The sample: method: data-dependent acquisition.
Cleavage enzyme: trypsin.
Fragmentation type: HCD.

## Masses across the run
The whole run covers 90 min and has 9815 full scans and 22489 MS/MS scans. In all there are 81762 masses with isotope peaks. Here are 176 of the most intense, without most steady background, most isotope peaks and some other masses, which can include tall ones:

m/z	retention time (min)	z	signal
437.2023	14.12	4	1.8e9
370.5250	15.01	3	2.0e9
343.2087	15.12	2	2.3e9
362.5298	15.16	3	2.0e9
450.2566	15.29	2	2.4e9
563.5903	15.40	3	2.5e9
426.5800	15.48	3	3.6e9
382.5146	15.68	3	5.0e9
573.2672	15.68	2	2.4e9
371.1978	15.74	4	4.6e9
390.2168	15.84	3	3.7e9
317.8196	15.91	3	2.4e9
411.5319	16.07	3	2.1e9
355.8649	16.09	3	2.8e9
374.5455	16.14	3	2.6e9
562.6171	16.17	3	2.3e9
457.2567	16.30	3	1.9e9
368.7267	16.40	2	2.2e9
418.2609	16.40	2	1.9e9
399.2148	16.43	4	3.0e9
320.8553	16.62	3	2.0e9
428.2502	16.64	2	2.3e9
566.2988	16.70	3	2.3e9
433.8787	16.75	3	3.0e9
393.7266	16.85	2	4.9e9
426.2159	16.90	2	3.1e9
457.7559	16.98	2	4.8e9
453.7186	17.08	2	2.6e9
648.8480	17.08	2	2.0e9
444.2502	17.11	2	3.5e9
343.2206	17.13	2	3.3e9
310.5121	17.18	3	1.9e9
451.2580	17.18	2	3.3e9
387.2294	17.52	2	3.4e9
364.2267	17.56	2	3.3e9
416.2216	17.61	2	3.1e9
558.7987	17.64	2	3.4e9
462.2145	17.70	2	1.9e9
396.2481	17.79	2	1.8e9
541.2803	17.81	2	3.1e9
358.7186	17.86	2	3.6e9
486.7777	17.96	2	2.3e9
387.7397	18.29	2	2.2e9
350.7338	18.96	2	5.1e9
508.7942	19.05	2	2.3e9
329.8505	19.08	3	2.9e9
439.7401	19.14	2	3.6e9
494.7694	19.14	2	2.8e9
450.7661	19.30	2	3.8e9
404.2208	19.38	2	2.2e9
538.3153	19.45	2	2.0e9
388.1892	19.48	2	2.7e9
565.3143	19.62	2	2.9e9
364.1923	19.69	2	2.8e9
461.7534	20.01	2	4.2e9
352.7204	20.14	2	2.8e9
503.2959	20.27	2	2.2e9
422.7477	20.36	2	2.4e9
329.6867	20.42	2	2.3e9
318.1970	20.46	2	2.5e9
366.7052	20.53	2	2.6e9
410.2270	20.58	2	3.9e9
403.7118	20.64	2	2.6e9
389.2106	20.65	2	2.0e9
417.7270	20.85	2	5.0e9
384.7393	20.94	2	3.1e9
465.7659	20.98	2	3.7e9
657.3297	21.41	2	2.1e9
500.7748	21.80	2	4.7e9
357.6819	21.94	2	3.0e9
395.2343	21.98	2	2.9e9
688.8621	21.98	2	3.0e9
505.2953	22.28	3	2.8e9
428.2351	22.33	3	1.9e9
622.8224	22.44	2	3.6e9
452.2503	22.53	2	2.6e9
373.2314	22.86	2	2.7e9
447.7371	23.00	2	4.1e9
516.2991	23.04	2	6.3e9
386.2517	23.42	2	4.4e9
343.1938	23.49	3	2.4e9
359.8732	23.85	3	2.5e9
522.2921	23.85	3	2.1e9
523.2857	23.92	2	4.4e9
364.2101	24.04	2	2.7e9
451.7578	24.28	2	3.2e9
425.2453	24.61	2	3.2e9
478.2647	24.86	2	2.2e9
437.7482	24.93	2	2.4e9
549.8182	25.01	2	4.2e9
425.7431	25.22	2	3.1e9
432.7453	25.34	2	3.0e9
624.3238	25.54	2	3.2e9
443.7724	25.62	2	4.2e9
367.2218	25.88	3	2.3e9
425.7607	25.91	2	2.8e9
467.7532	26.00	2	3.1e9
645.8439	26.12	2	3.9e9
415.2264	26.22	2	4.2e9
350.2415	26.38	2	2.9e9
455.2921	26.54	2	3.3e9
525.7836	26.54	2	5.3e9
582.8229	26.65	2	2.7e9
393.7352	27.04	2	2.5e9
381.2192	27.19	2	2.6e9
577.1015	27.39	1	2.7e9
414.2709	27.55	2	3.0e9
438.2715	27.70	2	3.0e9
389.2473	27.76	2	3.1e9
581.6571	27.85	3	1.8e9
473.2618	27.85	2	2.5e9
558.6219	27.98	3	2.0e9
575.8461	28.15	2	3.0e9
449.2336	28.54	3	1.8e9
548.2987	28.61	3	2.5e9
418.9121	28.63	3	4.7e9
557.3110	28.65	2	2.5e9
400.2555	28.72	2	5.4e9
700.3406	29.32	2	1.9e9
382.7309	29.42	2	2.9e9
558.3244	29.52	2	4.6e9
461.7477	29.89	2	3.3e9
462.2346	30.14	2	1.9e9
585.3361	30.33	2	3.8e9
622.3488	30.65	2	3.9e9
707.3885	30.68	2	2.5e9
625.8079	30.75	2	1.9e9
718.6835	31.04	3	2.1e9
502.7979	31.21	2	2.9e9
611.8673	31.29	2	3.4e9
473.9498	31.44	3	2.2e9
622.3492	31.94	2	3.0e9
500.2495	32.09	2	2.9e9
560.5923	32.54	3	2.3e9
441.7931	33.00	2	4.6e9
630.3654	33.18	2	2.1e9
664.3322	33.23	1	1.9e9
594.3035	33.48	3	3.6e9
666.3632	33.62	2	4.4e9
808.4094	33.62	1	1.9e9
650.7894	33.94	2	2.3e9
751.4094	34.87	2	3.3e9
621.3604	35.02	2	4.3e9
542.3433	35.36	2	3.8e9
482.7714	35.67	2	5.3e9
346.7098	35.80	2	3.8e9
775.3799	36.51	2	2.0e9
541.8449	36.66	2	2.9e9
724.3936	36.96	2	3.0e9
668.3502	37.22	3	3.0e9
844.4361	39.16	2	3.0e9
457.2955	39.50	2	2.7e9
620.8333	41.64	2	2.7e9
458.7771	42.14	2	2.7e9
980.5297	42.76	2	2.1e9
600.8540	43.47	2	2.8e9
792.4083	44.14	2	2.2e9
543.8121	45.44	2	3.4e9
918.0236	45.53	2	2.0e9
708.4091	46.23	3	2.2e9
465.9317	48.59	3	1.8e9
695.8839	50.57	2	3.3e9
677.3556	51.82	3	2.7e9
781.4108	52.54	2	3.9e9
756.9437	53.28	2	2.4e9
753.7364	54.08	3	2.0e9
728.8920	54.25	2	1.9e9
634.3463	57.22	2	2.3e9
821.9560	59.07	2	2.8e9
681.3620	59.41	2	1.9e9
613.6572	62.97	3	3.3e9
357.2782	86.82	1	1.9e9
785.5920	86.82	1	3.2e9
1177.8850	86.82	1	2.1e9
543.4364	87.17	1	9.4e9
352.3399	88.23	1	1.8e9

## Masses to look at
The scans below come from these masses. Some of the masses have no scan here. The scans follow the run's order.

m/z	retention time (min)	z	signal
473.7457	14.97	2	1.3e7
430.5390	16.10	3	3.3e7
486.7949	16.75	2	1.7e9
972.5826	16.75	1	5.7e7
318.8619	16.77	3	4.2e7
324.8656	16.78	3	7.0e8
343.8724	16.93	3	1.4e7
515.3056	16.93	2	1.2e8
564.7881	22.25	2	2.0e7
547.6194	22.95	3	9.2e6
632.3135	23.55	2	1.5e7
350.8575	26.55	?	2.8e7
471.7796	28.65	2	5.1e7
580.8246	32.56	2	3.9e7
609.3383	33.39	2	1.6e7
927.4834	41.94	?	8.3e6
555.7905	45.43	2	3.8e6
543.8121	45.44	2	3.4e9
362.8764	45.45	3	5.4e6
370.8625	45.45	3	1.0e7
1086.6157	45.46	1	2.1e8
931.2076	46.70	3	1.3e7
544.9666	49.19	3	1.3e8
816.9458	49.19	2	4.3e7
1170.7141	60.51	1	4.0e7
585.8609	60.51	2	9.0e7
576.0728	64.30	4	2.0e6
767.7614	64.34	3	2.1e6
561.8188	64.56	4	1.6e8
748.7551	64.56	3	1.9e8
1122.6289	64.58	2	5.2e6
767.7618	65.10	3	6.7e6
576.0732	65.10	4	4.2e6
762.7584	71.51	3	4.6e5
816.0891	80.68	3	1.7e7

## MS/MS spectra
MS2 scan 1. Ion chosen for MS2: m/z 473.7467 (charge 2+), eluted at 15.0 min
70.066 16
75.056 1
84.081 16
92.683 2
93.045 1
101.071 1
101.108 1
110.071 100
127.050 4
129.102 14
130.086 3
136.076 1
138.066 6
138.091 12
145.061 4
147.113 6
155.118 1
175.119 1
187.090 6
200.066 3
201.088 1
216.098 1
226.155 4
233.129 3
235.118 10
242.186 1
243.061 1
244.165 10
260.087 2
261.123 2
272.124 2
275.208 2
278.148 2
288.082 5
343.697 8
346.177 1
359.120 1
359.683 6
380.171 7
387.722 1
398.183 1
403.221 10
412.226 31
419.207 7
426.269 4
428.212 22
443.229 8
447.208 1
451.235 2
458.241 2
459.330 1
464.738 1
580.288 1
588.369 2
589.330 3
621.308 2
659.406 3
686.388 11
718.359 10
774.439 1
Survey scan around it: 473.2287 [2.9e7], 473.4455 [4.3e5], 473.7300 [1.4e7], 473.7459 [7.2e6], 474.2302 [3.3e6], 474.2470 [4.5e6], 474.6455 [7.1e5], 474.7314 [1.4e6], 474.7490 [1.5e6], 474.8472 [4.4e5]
Fragment annotation: y1+ +K at 147.113, y2+ +K at 275.208, y4+ +AL at 459.330, y5+ +E at 588.369, y6+ +A at 659.406, y7+ +D at 774.439, y7++ at 387.722, b2+ +[+57.0215]-DD at 288.082, b3+ +A at 359.120, y1-H2O+ at 129.102, y1-NH3+ at 130.086, a1+ at 145.061, a2+ at 260.087, p-H2O++ at 464.738, immonium K-NH3 at 84.081, immonium K at 101.108
Sequences that fit:
1. [+57.0215]-DDAEALKK: very weak
2. D[+57.0215]DAEALKK: very weak

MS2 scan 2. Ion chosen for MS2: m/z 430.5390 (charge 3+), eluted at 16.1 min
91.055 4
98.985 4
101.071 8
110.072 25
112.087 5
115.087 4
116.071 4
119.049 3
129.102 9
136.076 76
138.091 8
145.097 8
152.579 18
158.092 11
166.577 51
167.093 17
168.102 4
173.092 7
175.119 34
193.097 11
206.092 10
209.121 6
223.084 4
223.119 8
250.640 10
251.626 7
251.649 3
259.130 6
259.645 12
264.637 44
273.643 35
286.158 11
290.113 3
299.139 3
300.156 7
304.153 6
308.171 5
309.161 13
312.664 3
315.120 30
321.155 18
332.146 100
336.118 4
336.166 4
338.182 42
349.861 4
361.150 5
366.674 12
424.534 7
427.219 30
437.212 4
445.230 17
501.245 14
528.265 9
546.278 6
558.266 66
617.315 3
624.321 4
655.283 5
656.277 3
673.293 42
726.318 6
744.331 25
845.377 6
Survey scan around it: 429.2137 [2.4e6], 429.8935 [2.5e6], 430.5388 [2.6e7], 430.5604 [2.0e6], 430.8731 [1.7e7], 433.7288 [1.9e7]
Fragment annotation: y1+ +R at 175.119, y2+ +Y at 338.182, y3+ +Y at 501.245, y4+ +G at 558.266, y5+ +D at 673.293, y6+ +A at 744.331, y7+ +T at 845.377, b2+ +[+57.0215]-HH at 332.146, b2++ at 166.577, b3+ +I at 445.230, b3++ at 223.119, b4+ +T at 546.278, b4++ at 273.643, b5+ +A at 617.315, b5++ at 309.161, b6++ +D at 366.674, y1-NH3+ at 158.092, y2-NH3+ at 321.155, y5-H2O+ at 655.283, y6-H2O+ at 726.318, b3-H2O+ at 427.219, b4-H2O+ at 528.265, b4-H2O++ at 264.637, b5-H2O++ at 300.156, a1+ at 167.093, a2+ at 304.153, p-H2O+++ at 424.534, int(TA-CO) at 145.097, int(TA) at 173.092, int(DGY) at 336.118, immonium H at 110.072, immonium R-NH3 at 112.087, immonium Y at 136.076
Sequences that fit:
1. [+57.0215]-HHITADGYYR: weak
2. HH[+57.0215]ITADGYYR: very weak
3. H[+57.0215]HITADGYYR: very weak

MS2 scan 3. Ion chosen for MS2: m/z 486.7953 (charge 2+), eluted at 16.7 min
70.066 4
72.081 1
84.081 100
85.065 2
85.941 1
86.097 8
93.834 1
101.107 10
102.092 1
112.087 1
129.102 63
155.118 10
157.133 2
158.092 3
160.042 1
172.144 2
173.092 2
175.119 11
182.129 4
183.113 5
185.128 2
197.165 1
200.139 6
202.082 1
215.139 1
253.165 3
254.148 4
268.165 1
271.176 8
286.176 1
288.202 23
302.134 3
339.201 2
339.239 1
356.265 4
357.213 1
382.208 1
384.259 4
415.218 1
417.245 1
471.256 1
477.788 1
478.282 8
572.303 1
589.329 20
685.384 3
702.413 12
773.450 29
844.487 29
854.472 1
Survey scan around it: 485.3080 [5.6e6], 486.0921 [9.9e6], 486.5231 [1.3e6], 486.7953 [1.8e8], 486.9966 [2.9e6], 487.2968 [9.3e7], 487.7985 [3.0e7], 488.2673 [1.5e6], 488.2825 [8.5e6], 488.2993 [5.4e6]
Fragment annotation: y1+ +R at 175.119, y2+ +I at 288.202, y3+ +E at 417.245, y5+ +TA at 589.329, y6+ +I at 702.413, y7+ +A at 773.450, y8+ +A at 844.487, b2+ +KA at 200.139, b3+ +A at 271.176, b4+ +I at 384.259, b7+ +TAE at 685.384, y1-NH3+ at 158.092, y4-NH3+ at 471.256, y5-NH3+ at 572.303, b2-H2O+ at 182.129, b2-NH3+ at 183.113, b3-H2O+ at 253.165, b3-NH3+ at 254.148, a1+ at 101.107, a2+ at 172.144, a4+ at 356.265, p-H2O++ at 477.788, p-NH3++ at 478.282, int(AI-CO) at 157.133, int(TA) at 173.092, int(AI) at 185.128, int(IT) at 215.139, int(AIT-H2O) at 268.165, int(AIT) at 286.176, int(TAE) at 302.134, int(AAIT) at 357.213, int(ITAE) at 415.218, immonium K-NH3 at 84.081, immonium L/I at 86.097, immonium R-NH3 at 112.087
Sequences that fit:
1. KAAITAEIR: very strong

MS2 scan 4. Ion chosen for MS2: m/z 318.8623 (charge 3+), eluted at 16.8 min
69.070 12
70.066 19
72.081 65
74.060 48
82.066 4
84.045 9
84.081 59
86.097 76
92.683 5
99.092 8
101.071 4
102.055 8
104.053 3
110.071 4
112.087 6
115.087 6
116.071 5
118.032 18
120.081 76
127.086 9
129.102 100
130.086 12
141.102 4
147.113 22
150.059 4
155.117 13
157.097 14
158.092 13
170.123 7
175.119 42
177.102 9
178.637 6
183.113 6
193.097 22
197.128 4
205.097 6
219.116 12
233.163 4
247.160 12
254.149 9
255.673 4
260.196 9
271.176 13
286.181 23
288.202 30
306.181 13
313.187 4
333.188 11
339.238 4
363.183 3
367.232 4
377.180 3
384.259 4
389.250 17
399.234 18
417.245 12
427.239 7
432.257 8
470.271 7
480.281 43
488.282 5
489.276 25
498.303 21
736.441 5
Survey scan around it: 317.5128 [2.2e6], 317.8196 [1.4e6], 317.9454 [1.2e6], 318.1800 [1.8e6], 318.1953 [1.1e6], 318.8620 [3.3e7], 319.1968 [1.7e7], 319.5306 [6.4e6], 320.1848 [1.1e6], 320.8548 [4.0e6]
Against scan 3, the neutral mass is about 18.01 Da lighter. Recurring here: scan 3's b3+, b4+, y1+, y2+ and y3+.
Fragment annotation: y1+ +R at 175.119, y2+ +I at 288.202, y3+ +E at 417.245, y4+ +A at 488.282, b3+ +KAA at 271.176, b4+ +I at 384.259, y1-NH3+ at 158.092, y3-H2O+ at 399.234, y4-H2O+ at 470.271, b2-NH3+ at 183.113, b3-NH3+ at 254.149, b3-H2O++ at 127.086, b4-NH3+ at 367.232, p-NH3+++ at 313.187, immonium E-H2O at 84.045, immonium K-NH3 at 84.081, immonium L/I at 86.097, immonium E at 102.055, immonium R-NH3 at 112.087
Sequences that fit:
1. KAAIT[-18.0106]AEIR: strong

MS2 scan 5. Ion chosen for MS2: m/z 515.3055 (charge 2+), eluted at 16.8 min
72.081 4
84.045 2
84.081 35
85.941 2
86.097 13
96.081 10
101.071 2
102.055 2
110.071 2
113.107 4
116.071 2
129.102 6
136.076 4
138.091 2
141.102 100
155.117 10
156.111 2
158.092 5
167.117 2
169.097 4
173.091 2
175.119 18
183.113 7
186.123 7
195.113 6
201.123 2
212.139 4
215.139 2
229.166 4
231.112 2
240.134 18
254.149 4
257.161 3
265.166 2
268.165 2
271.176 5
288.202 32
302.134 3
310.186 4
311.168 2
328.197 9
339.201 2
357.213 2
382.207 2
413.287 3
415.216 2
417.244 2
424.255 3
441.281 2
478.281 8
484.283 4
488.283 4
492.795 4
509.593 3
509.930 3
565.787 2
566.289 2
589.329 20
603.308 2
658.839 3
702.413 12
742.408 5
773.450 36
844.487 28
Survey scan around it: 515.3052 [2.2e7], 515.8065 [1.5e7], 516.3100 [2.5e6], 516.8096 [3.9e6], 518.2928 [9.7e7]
Relative to scan 3, the neutral mass is about 57.02 Da heavier. Shared peaks include scan 3's y1+, y2+, y3+, y5+, y6+, y7+ and y8+. Shifted by that mass: scan 3's b2+ to 257.161, b3+ to 328.197, b4+ to 441.281, b7+ to 742.408.
Fragment annotation: y1+ +R at 175.119, y2+ +I at 288.202, y3+ +E at 417.244, y4+ +A at 488.283, y5+ +T at 589.329, y6+ +I at 702.413, y7+ +A at 773.450, y8+ +A at 844.487, b1+ +[+57.0215]-K at 186.123, b2+ +A at 257.161, b3+ +A at 328.197, b4+ +I at 441.281, b7+ +TAE at 742.408, y1-NH3+ at 158.092, y2-NH3+ at 271.176, b2-NH3+ at 240.134, b3-H2O+ at 310.186, b3-NH3+ at 311.168, b4-NH3+ at 424.255, b4-H2O++ at 212.139, a2+ at 229.166, a4+ at 413.287, int(TA) at 173.091, int(IT) at 215.139, int(TAE) at 302.134, int(AAIT) at 357.213, int(ITAE) at 415.216, immonium E-H2O at 84.045, immonium K-NH3 at 84.081, immonium L/I at 86.097, immonium E at 102.055
Sequences that fit:
1. [+57.0215]-KAAITAEIR: moderate
2. K[+57.0215]AAITAEIR: very weak

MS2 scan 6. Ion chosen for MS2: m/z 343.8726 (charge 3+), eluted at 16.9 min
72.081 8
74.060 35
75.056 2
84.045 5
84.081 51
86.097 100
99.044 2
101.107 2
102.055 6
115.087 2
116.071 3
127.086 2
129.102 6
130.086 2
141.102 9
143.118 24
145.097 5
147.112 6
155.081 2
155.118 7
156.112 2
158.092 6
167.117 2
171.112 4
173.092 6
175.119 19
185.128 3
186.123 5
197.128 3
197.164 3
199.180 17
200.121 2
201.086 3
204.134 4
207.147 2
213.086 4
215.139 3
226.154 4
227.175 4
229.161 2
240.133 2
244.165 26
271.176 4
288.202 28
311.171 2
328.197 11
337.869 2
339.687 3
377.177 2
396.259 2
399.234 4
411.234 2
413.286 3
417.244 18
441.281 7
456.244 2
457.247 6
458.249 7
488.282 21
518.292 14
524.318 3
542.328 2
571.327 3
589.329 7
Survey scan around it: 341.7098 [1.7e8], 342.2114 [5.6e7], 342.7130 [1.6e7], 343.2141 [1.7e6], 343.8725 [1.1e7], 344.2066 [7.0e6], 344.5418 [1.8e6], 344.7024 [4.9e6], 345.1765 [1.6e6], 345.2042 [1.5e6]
Against scan 3, the neutral mass is about 57.02 Da heavier. The peaks in common include scan 3's y1+, y2+, y3+ and y5+. Shifted by that mass: that scan's b3+ to 328.197, b4+ to 441.281.
Fragment annotation: y1+ +R at 175.119, y2+ +I at 288.202, y3+ +E at 417.244, y4+ +A at 488.282, y5+ +T at 589.329, b1+ +[+57.0215]-K at 186.123, b3+ +AA at 328.197, b4+ +I at 441.281, b5+ +T at 542.328, y1-NH3+ at 158.092, y2-NH3+ at 271.176, y3-H2O+ at 399.234, y3-H2O++ at 200.121, b2-NH3+ at 240.133, b3-NH3+ at 311.171, b5-H2O+ at 524.318, a4+ at 413.286, p-H2O+++ at 337.869, int(TA-CO) at 145.097, int(TA-H2O) at 155.081, int(TA) at 173.092, int(AI) at 185.128, int(IT-H2O) at 197.128, int(AE) at 201.086, int(IT) at 215.139, immonium T at 74.060, immonium E-H2O at 84.045, immonium K-NH3 at 84.081, immonium L/I at 86.097, immonium K at 101.107, immonium E at 102.055
Sequences that fit:
1. [+57.0215]-KAAITAEIR: weak
2. K[+57.0215]AAITAEIR: very weak

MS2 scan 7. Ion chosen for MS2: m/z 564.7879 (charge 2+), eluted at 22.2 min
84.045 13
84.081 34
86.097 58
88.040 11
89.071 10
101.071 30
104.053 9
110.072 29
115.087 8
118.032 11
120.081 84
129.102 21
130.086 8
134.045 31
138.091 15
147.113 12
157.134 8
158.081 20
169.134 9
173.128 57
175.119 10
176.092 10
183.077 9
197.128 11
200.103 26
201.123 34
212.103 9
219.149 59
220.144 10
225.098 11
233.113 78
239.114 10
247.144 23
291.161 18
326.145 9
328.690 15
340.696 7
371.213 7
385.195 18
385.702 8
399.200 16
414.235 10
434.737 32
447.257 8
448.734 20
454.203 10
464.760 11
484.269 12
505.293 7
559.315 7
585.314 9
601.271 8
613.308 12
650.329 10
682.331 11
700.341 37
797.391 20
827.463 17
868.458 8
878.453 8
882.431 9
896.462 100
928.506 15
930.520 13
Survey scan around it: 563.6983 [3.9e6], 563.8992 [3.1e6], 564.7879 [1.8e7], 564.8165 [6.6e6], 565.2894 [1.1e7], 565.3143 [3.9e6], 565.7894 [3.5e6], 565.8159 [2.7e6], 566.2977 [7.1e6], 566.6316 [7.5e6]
Fragment annotation: y1+ +D at 134.045, y2+ +V at 233.113, y8+ at 882.431, b2+ +VF at 247.144, b5+ +QTH at 613.308, b6+ +S at 700.341, b7+ +P at 797.391, b7++ at 399.200, b8+ +V at 896.462, b8++ at 448.734, b6-H2O+ at 682.331, b8-H2O+ at 878.453, a2+ at 219.149, a5+ at 585.314, int(PV-CO) at 169.134, int(PV) at 197.128, int(HS) at 225.098, int(TH) at 239.114, int(THS) at 326.145, int(QTHS) at 454.203, immonium Q-NH3 at 84.045, immonium D at 88.040, immonium Q at 101.071, immonium H at 110.072, immonium F at 120.081
Sequences that fit:
1. VFQTHSPVVD: very strong

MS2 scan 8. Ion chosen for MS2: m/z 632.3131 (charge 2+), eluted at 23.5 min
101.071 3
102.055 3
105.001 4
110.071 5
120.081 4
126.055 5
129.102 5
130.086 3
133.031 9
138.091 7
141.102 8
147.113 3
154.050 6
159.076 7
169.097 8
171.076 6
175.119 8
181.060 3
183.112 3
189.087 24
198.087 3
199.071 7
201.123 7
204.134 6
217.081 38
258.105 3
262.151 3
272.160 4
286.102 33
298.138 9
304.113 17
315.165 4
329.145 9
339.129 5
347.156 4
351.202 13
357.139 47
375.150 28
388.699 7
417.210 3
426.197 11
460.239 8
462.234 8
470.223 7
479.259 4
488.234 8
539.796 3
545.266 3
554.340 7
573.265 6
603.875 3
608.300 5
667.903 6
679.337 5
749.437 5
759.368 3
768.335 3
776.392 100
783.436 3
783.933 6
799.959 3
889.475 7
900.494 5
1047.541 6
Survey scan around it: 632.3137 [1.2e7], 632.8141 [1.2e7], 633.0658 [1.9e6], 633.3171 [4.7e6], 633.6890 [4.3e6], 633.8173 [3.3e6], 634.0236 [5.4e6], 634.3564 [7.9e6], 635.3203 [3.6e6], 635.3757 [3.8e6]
Fragment annotation: no assignments
Sequences that fit: not identified

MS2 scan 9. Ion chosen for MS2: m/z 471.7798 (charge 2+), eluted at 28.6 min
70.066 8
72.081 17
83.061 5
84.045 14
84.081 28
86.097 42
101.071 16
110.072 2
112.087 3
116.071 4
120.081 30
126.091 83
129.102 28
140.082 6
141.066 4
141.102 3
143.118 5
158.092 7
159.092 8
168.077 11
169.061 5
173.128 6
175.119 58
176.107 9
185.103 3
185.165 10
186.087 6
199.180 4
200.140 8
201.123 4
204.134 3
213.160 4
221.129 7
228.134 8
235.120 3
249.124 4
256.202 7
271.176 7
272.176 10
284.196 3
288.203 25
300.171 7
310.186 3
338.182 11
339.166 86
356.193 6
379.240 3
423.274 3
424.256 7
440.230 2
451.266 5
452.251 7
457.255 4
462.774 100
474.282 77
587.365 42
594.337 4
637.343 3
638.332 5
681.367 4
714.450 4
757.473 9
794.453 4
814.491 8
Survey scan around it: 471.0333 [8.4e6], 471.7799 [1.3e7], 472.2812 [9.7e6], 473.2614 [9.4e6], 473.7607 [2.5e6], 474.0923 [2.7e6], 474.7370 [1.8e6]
Fragment annotation: y1+ +R at 175.119, y2+ +I at 288.203, y3+ +W at 474.282, y4+ +I at 587.365, y5+ +K[+42.0106] at 757.473, y5++ at 379.240, y6+ +G at 814.491, b2+ +QG at 186.087, b3+ +K[+42.0106] at 356.193, y2-NH3+ at 271.176, y3-NH3+ at 457.255, b2-H2O+ at 168.077, b2-NH3+ at 169.061, b3-H2O+ at 338.182, b3-NH3+ at 339.166, b4-H2O+ at 451.266, b4-NH3+ at 452.251, b5-H2O+ at 637.343, b5-NH3+ at 638.332, a1+ at 101.071, a2+ at 158.092, p-H2O++ at 462.774, int(GK[+42.0106]-CO) at 200.140, int(GK[+42.0106]) at 228.134, int(K[+42.0106]I-CO) at 256.202, int(IW-CO) at 272.176, int(K[+42.0106]I) at 284.196, int(IW) at 300.171, immonium Q-NH3 at 84.045, immonium L/I at 86.097, immonium R-NH3 at 112.087, immonium K(ac)-NH3 at 126.091, immonium K(ac) at 143.118, immonium W at 159.092
Sequences that fit:
1. QGK[+42.0106]IWIR: strong

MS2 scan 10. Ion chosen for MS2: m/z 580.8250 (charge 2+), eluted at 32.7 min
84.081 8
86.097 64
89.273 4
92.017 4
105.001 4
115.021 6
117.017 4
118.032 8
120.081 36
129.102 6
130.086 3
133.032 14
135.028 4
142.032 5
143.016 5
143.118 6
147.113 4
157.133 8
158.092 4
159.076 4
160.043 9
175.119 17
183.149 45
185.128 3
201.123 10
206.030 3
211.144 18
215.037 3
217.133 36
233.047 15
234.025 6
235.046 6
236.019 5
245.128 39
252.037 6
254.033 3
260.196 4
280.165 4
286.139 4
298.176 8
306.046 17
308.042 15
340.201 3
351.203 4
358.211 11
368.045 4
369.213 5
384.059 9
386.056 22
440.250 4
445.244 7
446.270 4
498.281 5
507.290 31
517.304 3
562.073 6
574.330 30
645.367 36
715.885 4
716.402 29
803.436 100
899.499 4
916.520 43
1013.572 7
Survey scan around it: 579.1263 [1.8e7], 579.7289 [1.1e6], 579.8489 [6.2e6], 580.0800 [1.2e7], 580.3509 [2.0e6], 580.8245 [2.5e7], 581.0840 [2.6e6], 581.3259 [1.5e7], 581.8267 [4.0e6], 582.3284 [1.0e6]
Fragment annotation: y1+ +R at 175.119, y4+ +ASL at 446.270, y5+ +A at 517.304, y6+ +G at 574.330, y7+ +A at 645.367, y8+ +A at 716.402, y9+ +S at 803.436, y10+ +I at 916.520, y11+ +P at 1013.572, y11++ at 507.290, b2+ +FP at 245.128, b3+ +I at 358.211, b4+ +S at 445.244, y1-NH3+ at 158.092, y10-NH3+ at 899.499, y11-H2O++ at 498.281, b3-H2O+ at 340.201, a2+ at 217.133, int(SA) at 159.076, int(PI-CO) at 183.149, int(IS) at 201.123, int(PI) at 211.144, int(PIS-H2O) at 280.165, int(PIS) at 298.176, int(PISA) at 369.213, int(PISAA) at 440.250, immonium L/I at 86.097, immonium F at 120.081
Sequences that fit:
1. FPISAAGAASLR: very strong

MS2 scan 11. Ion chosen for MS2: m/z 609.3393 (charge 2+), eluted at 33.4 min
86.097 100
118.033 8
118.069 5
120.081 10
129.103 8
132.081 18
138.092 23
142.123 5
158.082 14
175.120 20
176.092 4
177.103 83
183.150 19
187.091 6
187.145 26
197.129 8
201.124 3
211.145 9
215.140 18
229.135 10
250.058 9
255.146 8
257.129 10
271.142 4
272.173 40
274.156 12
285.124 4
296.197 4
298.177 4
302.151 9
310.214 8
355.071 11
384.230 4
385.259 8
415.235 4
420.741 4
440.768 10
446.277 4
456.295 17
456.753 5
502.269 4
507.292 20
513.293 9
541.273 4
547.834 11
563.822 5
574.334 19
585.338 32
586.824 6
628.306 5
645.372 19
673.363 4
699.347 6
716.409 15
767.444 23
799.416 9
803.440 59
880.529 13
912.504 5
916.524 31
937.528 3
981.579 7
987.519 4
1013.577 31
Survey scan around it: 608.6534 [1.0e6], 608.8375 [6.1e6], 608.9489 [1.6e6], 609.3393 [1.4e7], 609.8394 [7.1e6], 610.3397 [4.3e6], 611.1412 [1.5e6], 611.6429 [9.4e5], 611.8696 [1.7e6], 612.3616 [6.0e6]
Compared with scan 10, the neutral mass is about 57.03 Da heavier. Recurring here: scan 10's y4+, y6+, y7+, y8+, y9+, y10+, y11+ and y11++. Shifted by that mass: that scan's b2+ to 302.151, b3+ to 415.235, b4+ to 502.269.
Fragment annotation: y1+ +R at 175.120, y4+ +ASL at 446.277, y6+ +GA at 574.334, y7+ +A at 645.372, y8+ +A at 716.409, y9+ +S at 803.440, y10+ +I at 916.524, y11+ +P at 1013.577, y11++ at 507.292, b2+ +[+57.0215]-FP at 302.151, b3+ +I at 415.235, b4+ +S at 502.269, a1+ at 177.103, a2+ at 274.156, int(PI-CO) at 183.150, int(IS) at 201.124, int(PI) at 211.145, int(AAGA) at 271.142, int(PIS) at 298.177, immonium L/I at 86.097, immonium F at 120.081
Sequences that fit:
1. [+57.0215]-FPISAAGAASLR: strong

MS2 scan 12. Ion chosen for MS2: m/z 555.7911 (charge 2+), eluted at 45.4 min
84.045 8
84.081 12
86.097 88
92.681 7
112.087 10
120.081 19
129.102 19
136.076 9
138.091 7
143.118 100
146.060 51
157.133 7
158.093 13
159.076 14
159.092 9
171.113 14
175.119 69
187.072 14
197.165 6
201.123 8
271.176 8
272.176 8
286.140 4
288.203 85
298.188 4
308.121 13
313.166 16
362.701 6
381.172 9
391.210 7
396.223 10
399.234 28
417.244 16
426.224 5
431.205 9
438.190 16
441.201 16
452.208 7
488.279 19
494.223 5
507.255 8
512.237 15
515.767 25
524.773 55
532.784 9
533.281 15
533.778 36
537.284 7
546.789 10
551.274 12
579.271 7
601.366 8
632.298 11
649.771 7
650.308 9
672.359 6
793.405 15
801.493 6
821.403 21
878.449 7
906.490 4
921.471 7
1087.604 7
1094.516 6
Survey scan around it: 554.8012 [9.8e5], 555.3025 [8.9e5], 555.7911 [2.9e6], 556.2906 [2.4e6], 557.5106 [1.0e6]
Fragment annotation: y1+ +R at 175.119, y2+ +L at 288.203, y3+ +E[+23.9581] at 441.201, y4+ +A at 512.237, y5++ +L at 313.166, y6++ +V at 362.701, b2+ +GI at 171.113, b3+ +D at 286.140, y1-NH3+ at 158.093, y2-NH3+ at 271.176, a2+ at 143.118, p-H2O++ at 546.789, int(TV) at 201.123, immonium L/I at 86.097, immonium R-NH3 at 112.087
Sequences that fit:
1. GIDTVLAELR with an aluminium ion in place of three protons (+23.958 Da) (unlocalised): strong

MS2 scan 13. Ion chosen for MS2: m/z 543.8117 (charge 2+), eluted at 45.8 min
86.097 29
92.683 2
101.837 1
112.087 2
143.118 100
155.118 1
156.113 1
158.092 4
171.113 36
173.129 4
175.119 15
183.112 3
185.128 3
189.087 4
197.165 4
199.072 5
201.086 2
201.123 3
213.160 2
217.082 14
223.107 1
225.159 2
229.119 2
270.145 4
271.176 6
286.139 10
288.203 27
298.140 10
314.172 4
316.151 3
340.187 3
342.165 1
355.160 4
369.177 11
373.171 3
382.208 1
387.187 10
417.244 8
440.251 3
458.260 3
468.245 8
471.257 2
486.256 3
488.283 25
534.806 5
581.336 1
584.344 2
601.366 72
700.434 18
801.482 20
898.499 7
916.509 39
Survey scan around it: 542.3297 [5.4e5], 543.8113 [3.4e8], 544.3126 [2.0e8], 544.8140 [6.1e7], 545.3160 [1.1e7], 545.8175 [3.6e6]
Compared with scan 12, the neutral mass is about 23.96 Da lighter. Recurring here: scan 12's b2+, b3+, y1+ and y2+. Moved by the same mass: that scan's y3+ to 417.244, y4+ to 488.283.
Fragment annotation: y1+ +R at 175.119, y2+ +L at 288.203, y3+ +E at 417.244, y4+ +A at 488.283, y5+ +L at 601.366, y6+ +V at 700.434, y7+ +T at 801.482, y8+ +D at 916.509, b2+ +GI at 171.113, b3+ +D at 286.139, b4+ +T at 387.187, b5+ +V at 486.256, y1-NH3+ at 158.092, y2-NH3+ at 271.176, y4-NH3+ at 471.257, y5-NH3+ at 584.344, y8-H2O+ at 898.499, b4-H2O+ at 369.177, b5-H2O+ at 468.245, a2+ at 143.118, a5+ at 458.260, p-H2O++ at 534.806, int(TV-CO) at 173.129, int(TV-H2O) at 183.112, int(LA) at 185.128, int(DT-CO) at 189.087, int(DT-H2O) at 199.072, int(AE) at 201.086, int(TV) at 201.123, int(VL) at 213.160, int(DT) at 217.082, int(ID) at 229.119, int(DTV-H2O) at 298.140, int(LAE) at 314.172, int(DTV) at 316.151, immonium L/I at 86.097, immonium R-NH3 at 112.087
Sequences that fit:
1. GIDTVLAELR: very strong

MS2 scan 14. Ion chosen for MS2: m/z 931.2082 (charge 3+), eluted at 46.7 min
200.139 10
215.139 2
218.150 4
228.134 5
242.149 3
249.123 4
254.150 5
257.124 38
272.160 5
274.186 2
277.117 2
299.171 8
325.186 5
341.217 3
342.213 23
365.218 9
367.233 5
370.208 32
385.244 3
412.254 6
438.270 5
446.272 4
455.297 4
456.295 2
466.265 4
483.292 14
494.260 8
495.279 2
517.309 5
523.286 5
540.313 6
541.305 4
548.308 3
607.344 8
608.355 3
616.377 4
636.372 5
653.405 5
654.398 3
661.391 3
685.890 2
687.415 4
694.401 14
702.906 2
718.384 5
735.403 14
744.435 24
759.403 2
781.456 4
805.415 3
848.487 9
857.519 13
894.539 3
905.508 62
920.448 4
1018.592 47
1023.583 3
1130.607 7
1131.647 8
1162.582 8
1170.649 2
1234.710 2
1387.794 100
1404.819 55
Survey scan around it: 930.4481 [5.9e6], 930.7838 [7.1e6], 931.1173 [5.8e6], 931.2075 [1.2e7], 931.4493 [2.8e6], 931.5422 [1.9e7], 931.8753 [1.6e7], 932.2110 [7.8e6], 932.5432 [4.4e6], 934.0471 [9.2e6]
Fragment annotation: y2+ +VR at 274.186, y4+ +VT[-18.0106] at 456.295, y6+ +TP at 654.398, b3+ +AAN at 257.124, b4+ +I at 370.208, b5+ +I at 483.292, b6+ +G at 540.313, b8+ +IQ at 781.456, b9+ +I at 894.539, b10+ +E at 1023.583, b11+ +F at 1170.649, y14-H2O+ at 1404.819, y14-H2O++ at 702.906, b5-NH3+ at 466.265, b6-NH3+ at 523.286, b7-NH3+ at 636.372, a4+ at 342.213, a5+ at 455.297, int(LAG) at 242.149, int(ANI) at 299.171, int(NII) at 341.217, int(ANII) at 412.254, int(FAKV) at 446.272
Sequences that fit:
1. AANIIGIQIEFAKVILAGEVSTPVT[-18.0106]VR: very weak
2. AANIIGIQIEFAKVILAGEVST[-18.0106]PVTVR: very weak

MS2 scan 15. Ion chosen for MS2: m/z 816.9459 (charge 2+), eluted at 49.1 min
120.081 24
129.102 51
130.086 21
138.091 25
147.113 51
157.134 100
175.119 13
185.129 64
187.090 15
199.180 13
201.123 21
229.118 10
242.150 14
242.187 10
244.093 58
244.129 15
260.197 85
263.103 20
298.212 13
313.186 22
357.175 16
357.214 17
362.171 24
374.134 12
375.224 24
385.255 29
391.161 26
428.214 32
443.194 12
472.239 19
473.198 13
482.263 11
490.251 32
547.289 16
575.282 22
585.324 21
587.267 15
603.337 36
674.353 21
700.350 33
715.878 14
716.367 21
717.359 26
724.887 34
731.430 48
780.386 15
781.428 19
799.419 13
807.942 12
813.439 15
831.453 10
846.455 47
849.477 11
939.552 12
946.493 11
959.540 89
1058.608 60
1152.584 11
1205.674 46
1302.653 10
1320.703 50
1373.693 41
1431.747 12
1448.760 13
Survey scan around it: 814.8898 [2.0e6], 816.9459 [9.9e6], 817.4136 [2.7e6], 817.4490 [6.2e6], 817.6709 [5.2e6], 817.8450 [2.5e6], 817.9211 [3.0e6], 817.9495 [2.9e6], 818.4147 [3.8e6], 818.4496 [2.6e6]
Fragment annotation: y1+ +K at 147.113, y2+ +L at 260.197, y3+ +D at 375.224, y4+ +D at 490.251, y5+ +I at 603.337, y6+ +K at 731.430, y7+ +D at 846.455, y8+ +I at 959.540, y9+ +V at 1058.608, y10+ +F at 1205.674, y11+ +D at 1320.703, y12+ +Q at 1448.760, y12++ at 724.887, y13++ +L at 781.428, b2+ +AL at 185.129, b3+ +Q at 313.186, b4+ +D at 428.214, b5+ +F at 575.282, b6+ +V at 674.353, b12+ at 1373.693, y1-H2O+ at 129.102, y1-NH3+ at 130.086, y2-H2O+ at 242.187, y3-H2O+ at 357.214, y4-H2O+ at 472.239, y5-H2O+ at 585.324, y12-NH3+ at 1431.747, y12-H2O++ at 715.878, y12-NH3++ at 716.367, a2+ at 157.134, a5+ at 547.289, p-H2O++ at 807.942, int(ID-CO) at 201.123, int(ID) at 229.118, int(LQ) at 242.150, int(QD) at 244.093, int(DK) at 244.129, int(DF) at 263.103, int(LQD) at 357.175, int(DFV) at 362.171, int(QDF) at 391.161, immonium F at 120.081
Sequences that fit:
1. ALQDFVIDKIDDLK: very strong

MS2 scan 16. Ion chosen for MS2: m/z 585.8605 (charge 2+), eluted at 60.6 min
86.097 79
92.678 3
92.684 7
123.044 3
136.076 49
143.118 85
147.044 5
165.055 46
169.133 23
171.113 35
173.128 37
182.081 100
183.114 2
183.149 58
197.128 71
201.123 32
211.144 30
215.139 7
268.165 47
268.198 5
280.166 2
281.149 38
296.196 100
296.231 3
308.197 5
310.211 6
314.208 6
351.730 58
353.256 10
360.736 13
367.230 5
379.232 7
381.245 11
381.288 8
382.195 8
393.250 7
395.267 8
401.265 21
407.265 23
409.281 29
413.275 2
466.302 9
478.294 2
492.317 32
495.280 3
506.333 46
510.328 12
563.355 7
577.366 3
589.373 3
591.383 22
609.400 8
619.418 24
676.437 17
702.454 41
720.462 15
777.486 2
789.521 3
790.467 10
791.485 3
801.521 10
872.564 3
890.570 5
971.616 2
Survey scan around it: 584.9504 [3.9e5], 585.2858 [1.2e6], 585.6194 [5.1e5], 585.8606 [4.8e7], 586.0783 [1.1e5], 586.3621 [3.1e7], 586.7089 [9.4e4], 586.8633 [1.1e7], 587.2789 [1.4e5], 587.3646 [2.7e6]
Fragment annotation: y1+ +Y at 182.081, y2+ +V at 281.149, y3+ +T at 382.195, y4+ +I at 495.280, y7+ +PVV at 790.467, b2+ +GL at 171.113, b3+ +P at 268.165, b4+ +I at 381.245, b5+ +P at 478.294, b6+ +V at 577.366, b7+ +V at 676.437, b8+ +I at 789.521, b9+ +T at 890.570, b9-H2O+ at 872.564, b10-H2O+ at 971.616, a2+ at 143.118, a4+ at 353.256, int(PVV) at 296.196, int(PIP) at 308.197, int(IPV) at 310.211, int(VIT) at 314.208, int(PIPV) at 407.265, int(IPVV) at 409.281, int(VVIT) at 413.275, int(PIPVV) at 506.333, int(PVVIT) at 510.328, int(PIPVVI) at 619.418, immonium L/I at 86.097, immonium Y at 136.076
Sequences that fit:
1. GLPIPVVITVY: very strong

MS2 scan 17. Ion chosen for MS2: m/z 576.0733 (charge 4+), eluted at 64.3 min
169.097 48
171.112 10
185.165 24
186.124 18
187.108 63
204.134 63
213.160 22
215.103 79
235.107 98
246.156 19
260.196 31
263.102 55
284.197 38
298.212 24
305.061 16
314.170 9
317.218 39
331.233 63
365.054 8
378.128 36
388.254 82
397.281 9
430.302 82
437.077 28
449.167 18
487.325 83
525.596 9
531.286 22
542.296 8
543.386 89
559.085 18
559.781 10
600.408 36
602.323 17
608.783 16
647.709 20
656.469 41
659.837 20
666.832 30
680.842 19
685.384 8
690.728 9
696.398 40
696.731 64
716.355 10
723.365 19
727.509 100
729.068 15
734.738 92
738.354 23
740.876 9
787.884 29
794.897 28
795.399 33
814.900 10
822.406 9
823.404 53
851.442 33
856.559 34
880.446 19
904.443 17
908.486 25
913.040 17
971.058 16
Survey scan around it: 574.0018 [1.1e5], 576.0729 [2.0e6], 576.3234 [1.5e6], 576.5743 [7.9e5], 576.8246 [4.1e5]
Fragment annotation: y2+ +LK at 260.196, y3+ +A at 331.233, y4+ +V at 430.302, y5+ +L at 543.386, y6+ +L at 656.469, y7+ +A at 727.509, y8+ +E at 856.559, y16++ at 913.040, y18+++ +FD at 696.398, y19+++ +D at 734.738, b2+ +VD at 215.103, b8+ at 904.443, b11++ +K[+57.0215]EN at 666.832, b12++ +L at 723.365, b13++ +E at 787.884, b13+++ at 525.596, b14++ +A at 823.404, b14-NH3++ at 814.900, a2+ at 187.108, int(VA) at 171.112, int(LV-CO) at 185.165, int(LV) at 213.160, int(DF-CO) at 235.107, int(DF) at 263.102, int(LVA) at 284.197, int(ALL) at 298.212, int(LEA) at 314.170, int(DFD) at 378.128, int(ALLV) at 397.281, int(DFDA) at 449.167, int(LK[+57.0215]EN) at 542.296, y18+++ 13C at 696.731
Sequences that fit:
1. VDFDADKLK[+57.0215]ENLEALLVALK: very weak
2. VDFDADKLKE[+57.0215]NLEALLVALK: very weak
3. VDFDADK[+57.0215]LKENLEALLVALK: very weak
4. VDFDAD[+57.0215]KLKENLEALLVALK: very weak

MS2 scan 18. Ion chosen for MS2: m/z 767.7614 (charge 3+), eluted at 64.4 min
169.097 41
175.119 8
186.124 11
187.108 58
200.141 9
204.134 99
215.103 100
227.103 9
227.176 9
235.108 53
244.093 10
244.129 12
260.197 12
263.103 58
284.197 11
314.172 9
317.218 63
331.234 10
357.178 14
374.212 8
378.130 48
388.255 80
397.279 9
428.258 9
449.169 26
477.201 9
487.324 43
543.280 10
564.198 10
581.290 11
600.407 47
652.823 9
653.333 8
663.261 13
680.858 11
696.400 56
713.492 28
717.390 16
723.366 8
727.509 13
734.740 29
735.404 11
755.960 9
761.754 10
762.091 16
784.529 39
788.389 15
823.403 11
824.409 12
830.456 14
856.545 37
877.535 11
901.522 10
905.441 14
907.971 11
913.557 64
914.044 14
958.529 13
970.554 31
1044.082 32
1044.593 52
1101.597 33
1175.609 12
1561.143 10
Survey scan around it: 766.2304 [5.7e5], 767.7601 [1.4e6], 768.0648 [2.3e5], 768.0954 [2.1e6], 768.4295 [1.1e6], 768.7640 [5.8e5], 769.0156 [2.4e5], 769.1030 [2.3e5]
Fragment annotation: no assignments
Sequences that fit: none found

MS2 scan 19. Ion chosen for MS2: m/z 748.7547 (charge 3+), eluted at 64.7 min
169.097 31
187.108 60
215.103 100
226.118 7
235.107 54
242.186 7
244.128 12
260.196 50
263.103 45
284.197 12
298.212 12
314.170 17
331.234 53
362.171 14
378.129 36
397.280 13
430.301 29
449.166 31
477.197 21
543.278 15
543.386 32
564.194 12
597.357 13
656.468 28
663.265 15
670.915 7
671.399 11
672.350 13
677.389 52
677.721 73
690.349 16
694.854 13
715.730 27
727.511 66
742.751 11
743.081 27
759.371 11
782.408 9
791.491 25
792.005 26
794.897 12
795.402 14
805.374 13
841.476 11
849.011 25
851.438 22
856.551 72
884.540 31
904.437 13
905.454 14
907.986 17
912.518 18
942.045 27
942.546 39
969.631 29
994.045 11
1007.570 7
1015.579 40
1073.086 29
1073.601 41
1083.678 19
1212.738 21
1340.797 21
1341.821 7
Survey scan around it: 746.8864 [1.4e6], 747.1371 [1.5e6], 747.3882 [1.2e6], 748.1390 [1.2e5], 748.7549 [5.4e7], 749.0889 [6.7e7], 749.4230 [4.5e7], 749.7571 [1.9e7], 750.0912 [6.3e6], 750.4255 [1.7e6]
Fragment annotation: y2+ +LK at 260.196, y3+ +A at 331.234, y4+ +V at 430.301, y5+ +L at 543.386, y6+ +L at 656.468, y7+ +A at 727.511, y8+ +E at 856.551, y9+ +L at 969.631, y10+ +N at 1083.678, y12+ +KE at 1340.797, y12++ at 670.915, y14++ +KL at 791.491, y15++ +D at 849.011, y16++ +A at 884.540, y17++ +D at 942.045, y18++ +F at 1015.579, y18+++ at 677.389, y19++ +D at 1073.086, y19+++ at 715.730, b2+ +VD at 215.103, b3+ +F at 362.171, b4+ +D at 477.197, b6+ +AD at 663.265, b8+ +KL at 904.437, b12++ at 694.854, b13++ +E at 759.371, b14++ +A at 794.897, b15++ +L at 851.438, b16++ +L at 907.986, y2-H2O+ at 242.186, a2+ at 187.108, p-H2O+++ at 742.751, p-NH3+++ at 743.081, int(DF-CO) at 235.107, int(DK) at 244.128, int(DF) at 263.103, int(LVA) at 284.197, int(ALL) at 298.212, int(LEA) at 314.170, int(DFD) at 378.129, int(ALLV) at 397.280, int(DFDA) at 449.166, y18+++ 13C at 677.721, b14++ 13C at 795.402, y17++ 13C at 942.546
Sequences that fit:
1. VDFDADKLKENLEALLVALK: very strong

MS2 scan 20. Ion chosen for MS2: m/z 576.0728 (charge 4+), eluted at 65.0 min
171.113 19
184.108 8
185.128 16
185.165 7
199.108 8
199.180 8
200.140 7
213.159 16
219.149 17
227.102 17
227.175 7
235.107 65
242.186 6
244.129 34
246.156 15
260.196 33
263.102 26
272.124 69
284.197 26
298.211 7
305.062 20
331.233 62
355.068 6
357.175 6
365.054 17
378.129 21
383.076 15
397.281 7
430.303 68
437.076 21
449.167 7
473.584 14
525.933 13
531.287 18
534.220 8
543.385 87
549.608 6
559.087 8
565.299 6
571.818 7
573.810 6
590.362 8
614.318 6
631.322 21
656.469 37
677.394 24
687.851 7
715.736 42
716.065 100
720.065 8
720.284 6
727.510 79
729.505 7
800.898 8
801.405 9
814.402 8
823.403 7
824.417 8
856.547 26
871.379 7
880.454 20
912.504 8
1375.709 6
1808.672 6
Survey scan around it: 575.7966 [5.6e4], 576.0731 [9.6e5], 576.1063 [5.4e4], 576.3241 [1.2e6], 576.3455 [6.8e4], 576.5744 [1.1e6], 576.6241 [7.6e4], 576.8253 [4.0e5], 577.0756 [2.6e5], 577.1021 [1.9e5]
Against scan 19, this peptide measures about 57.02 Da heavier. The peaks in common include scan 19's y3+, y4+, y5+, y6+, y7+, y8+, y18+++ and y19+++. Moved by the same mass, divided by the ion's charge: scan 19's b2+ to 272.124, b4+ to 534.220, b6+ to 720.284, b14++ to 823.403.
Fragment annotation: y2+ +LK at 260.196, y3+ +A at 331.233, y4+ +V at 430.303, y5+ +L at 543.385, y6+ +L at 656.469, y7+ +A at 727.510, y8+ +E at 856.547, y18+++ at 677.394, y19+++ +D at 715.736, b2+ +[+57.0215]-VD at 272.124, b4+ +FD at 534.220, b6+ +AD at 720.284, b14++ at 823.403, y2-H2O+ at 242.186, b14-H2O++ at 814.402, a2+ at 244.129, p-NH3++++ at 571.818, int(VA) at 171.113, int(AL) at 185.128, int(LV-CO) at 185.165, int(LL-CO) at 199.180, int(LV) at 213.159, int(LL) at 227.175, int(DF-CO) at 235.107, int(DF) at 263.102, int(LVA) at 284.197, int(ALL) at 298.211, int(ENL) at 357.175, int(DFD) at 378.129, int(ALLV) at 397.281, int(DFDA) at 449.167, y19+++ 13C at 716.065
Sequences that fit:
1. [+57.0215]-VDFDADKLKENLEALLVALK: moderate
2. VD[+57.0215]FDADKLKENLEALLVALK: very weak

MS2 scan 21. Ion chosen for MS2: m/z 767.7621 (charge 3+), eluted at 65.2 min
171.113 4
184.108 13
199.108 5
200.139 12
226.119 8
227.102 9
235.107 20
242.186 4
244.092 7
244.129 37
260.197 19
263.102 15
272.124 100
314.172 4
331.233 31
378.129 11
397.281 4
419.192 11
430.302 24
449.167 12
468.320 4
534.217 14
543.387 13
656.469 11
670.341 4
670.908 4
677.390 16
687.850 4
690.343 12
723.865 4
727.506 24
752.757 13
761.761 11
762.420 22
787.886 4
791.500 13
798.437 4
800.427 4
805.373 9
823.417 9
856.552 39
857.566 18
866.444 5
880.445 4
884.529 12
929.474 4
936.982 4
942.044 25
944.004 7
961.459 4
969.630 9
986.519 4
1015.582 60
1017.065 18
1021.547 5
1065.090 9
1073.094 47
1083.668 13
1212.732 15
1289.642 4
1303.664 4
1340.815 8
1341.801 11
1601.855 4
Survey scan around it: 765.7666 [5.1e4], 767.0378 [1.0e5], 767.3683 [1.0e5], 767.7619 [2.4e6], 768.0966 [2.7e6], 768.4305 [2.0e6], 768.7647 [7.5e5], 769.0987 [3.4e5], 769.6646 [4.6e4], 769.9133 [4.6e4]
Compared with scan 19, the neutral mass is about 57.02 Da heavier. Recurring here: scan 19's y12+, y12++, y14++, y16++, y17++, y18++, y18+++ and y19++. Moved by the same mass, divided by the ion's charge: that scan's b2+ to 272.124, b3+ to 419.192, b4+ to 534.217, b8+ to 961.459, b13++ to 787.886.
Fragment annotation: y2+ +LK at 260.197, y3+ +A at 331.233, y4+ +V at 430.302, y5+ +L at 543.387, y6+ +L at 656.469, y7+ +A at 727.506, y8+ +E at 856.552, y9+ +L at 969.630, y10+ +N at 1083.668, y11+ +E at 1212.732, y12+ +K at 1340.815, y12++ at 670.908, y14++ +KL at 791.500, y16++ +AD at 884.529, y17++ +D at 942.044, y18++ +F at 1015.582, y18+++ at 677.390, y19++ +D at 1073.094, b2+ +[+57.0215]-VD at 272.124, b3+ +F at 419.192, b4+ +D at 534.217, b8+ at 961.459, b13++ at 787.886, b18++ at 1021.547, y2-H2O+ at 242.186, a2+ at 244.129, p-H2O+++ at 761.761, int(VA) at 171.113, int(DF-CO) at 235.107, int(EN) at 244.092, int(DF) at 263.102, int(LEA) at 314.172, int(DFD) at 378.129, int(ALLV) at 397.281, int(DFDA) at 449.167
Sequences that fit:
1. [+57.0215]-VDFDADKLKENLEALLVALK: moderate

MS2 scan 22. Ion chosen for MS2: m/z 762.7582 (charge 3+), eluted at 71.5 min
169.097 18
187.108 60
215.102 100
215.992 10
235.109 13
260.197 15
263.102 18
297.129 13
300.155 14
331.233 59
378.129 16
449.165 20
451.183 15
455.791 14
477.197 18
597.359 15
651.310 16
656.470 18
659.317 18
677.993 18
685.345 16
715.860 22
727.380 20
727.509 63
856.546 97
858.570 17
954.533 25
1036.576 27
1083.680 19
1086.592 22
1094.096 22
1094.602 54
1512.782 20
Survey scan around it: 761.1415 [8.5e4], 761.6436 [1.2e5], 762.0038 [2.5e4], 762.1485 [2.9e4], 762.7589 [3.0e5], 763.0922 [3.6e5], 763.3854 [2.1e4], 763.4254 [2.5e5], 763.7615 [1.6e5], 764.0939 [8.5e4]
Fragment annotation: y2+ +LK at 260.197, y3+ +A at 331.233, y6+ +LLV at 656.470, y7+ +A at 727.509, y8+ +E at 856.546, y10+ +NL at 1083.680, y18++ at 1036.576, y19++ +D at 1094.096, b2+ +VD at 215.102, b4+ +FD at 477.197, b11++ at 659.317, b12++ +L at 715.860, y17-NH3++ at 954.533, a2+ at 187.108, int(DF-CO) at 235.109, int(DF) at 263.102, int(K[+42.0106]E) at 300.155, int(DFD) at 378.129, int(DFDA) at 449.165, y19++ 13C at 1094.602
Sequences that fit:
1. VDFDADKLK[+42.0106]ENLEALLVALK: weak
2. VDFDADK[+42.0106]LKENLEALLVALK: very weak

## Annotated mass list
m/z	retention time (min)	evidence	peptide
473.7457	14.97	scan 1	[+57.0215]-DDAEALKK (only a guess)
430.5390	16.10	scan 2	[+57.0215]-HHITADGYYR (only a guess)
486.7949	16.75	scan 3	KAAITAEIR
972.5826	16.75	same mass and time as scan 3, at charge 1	KAAITAEIR
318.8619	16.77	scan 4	KAAIT[-18.0106]AEIR
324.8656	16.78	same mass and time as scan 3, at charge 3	KAAITAEIR
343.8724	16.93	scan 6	[+57.0215]-KAAITAEIR (site uncertain)
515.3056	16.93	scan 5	[+57.0215]-KAAITAEIR (site uncertain)
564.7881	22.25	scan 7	VFQTHSPVVD
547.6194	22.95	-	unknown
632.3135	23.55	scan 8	unknown
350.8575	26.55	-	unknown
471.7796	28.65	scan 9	QGK[+42.0106]IWIR
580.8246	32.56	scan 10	FPISAAGAASLR
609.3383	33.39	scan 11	[+57.0215]-FPISAAGAASLR
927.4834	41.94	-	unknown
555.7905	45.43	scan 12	GIDTVLAELR with an aluminium ion in place of three protons (+23.958 Da); the site is not settled
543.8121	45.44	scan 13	GIDTVLAELR
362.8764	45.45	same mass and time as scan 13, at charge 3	GIDTVLAELR
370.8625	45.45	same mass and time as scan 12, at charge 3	GIDTVLAELR with an aluminium ion in place of three protons (+23.958 Da) (unlocalised)
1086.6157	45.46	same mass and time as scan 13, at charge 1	GIDTVLAELR
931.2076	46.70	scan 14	AANIIGIQIEFAKVILAGEVSTPVT[-18.0106]VR (only a guess)
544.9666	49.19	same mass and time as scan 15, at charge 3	ALQDFVIDKIDDLK
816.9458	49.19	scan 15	ALQDFVIDKIDDLK
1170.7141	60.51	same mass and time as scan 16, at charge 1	GLPIPVVITVY
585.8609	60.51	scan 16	GLPIPVVITVY
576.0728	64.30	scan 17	VDFDADKLK[+57.0215]ENLEALLVALK (only a guess)
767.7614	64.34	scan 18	unknown
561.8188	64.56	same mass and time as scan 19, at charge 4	VDFDADKLKENLEALLVALK
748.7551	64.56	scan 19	VDFDADKLKENLEALLVALK
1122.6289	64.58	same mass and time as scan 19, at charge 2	VDFDADKLKENLEALLVALK
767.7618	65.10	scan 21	[+57.0215]-VDFDADKLKENLEALLVALK (uncertain)
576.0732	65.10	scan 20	[+57.0215]-VDFDADKLKENLEALLVALK (site uncertain)
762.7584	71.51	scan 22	VDFDADKLK[+42.0106]ENLEALLVALK (only a guess)
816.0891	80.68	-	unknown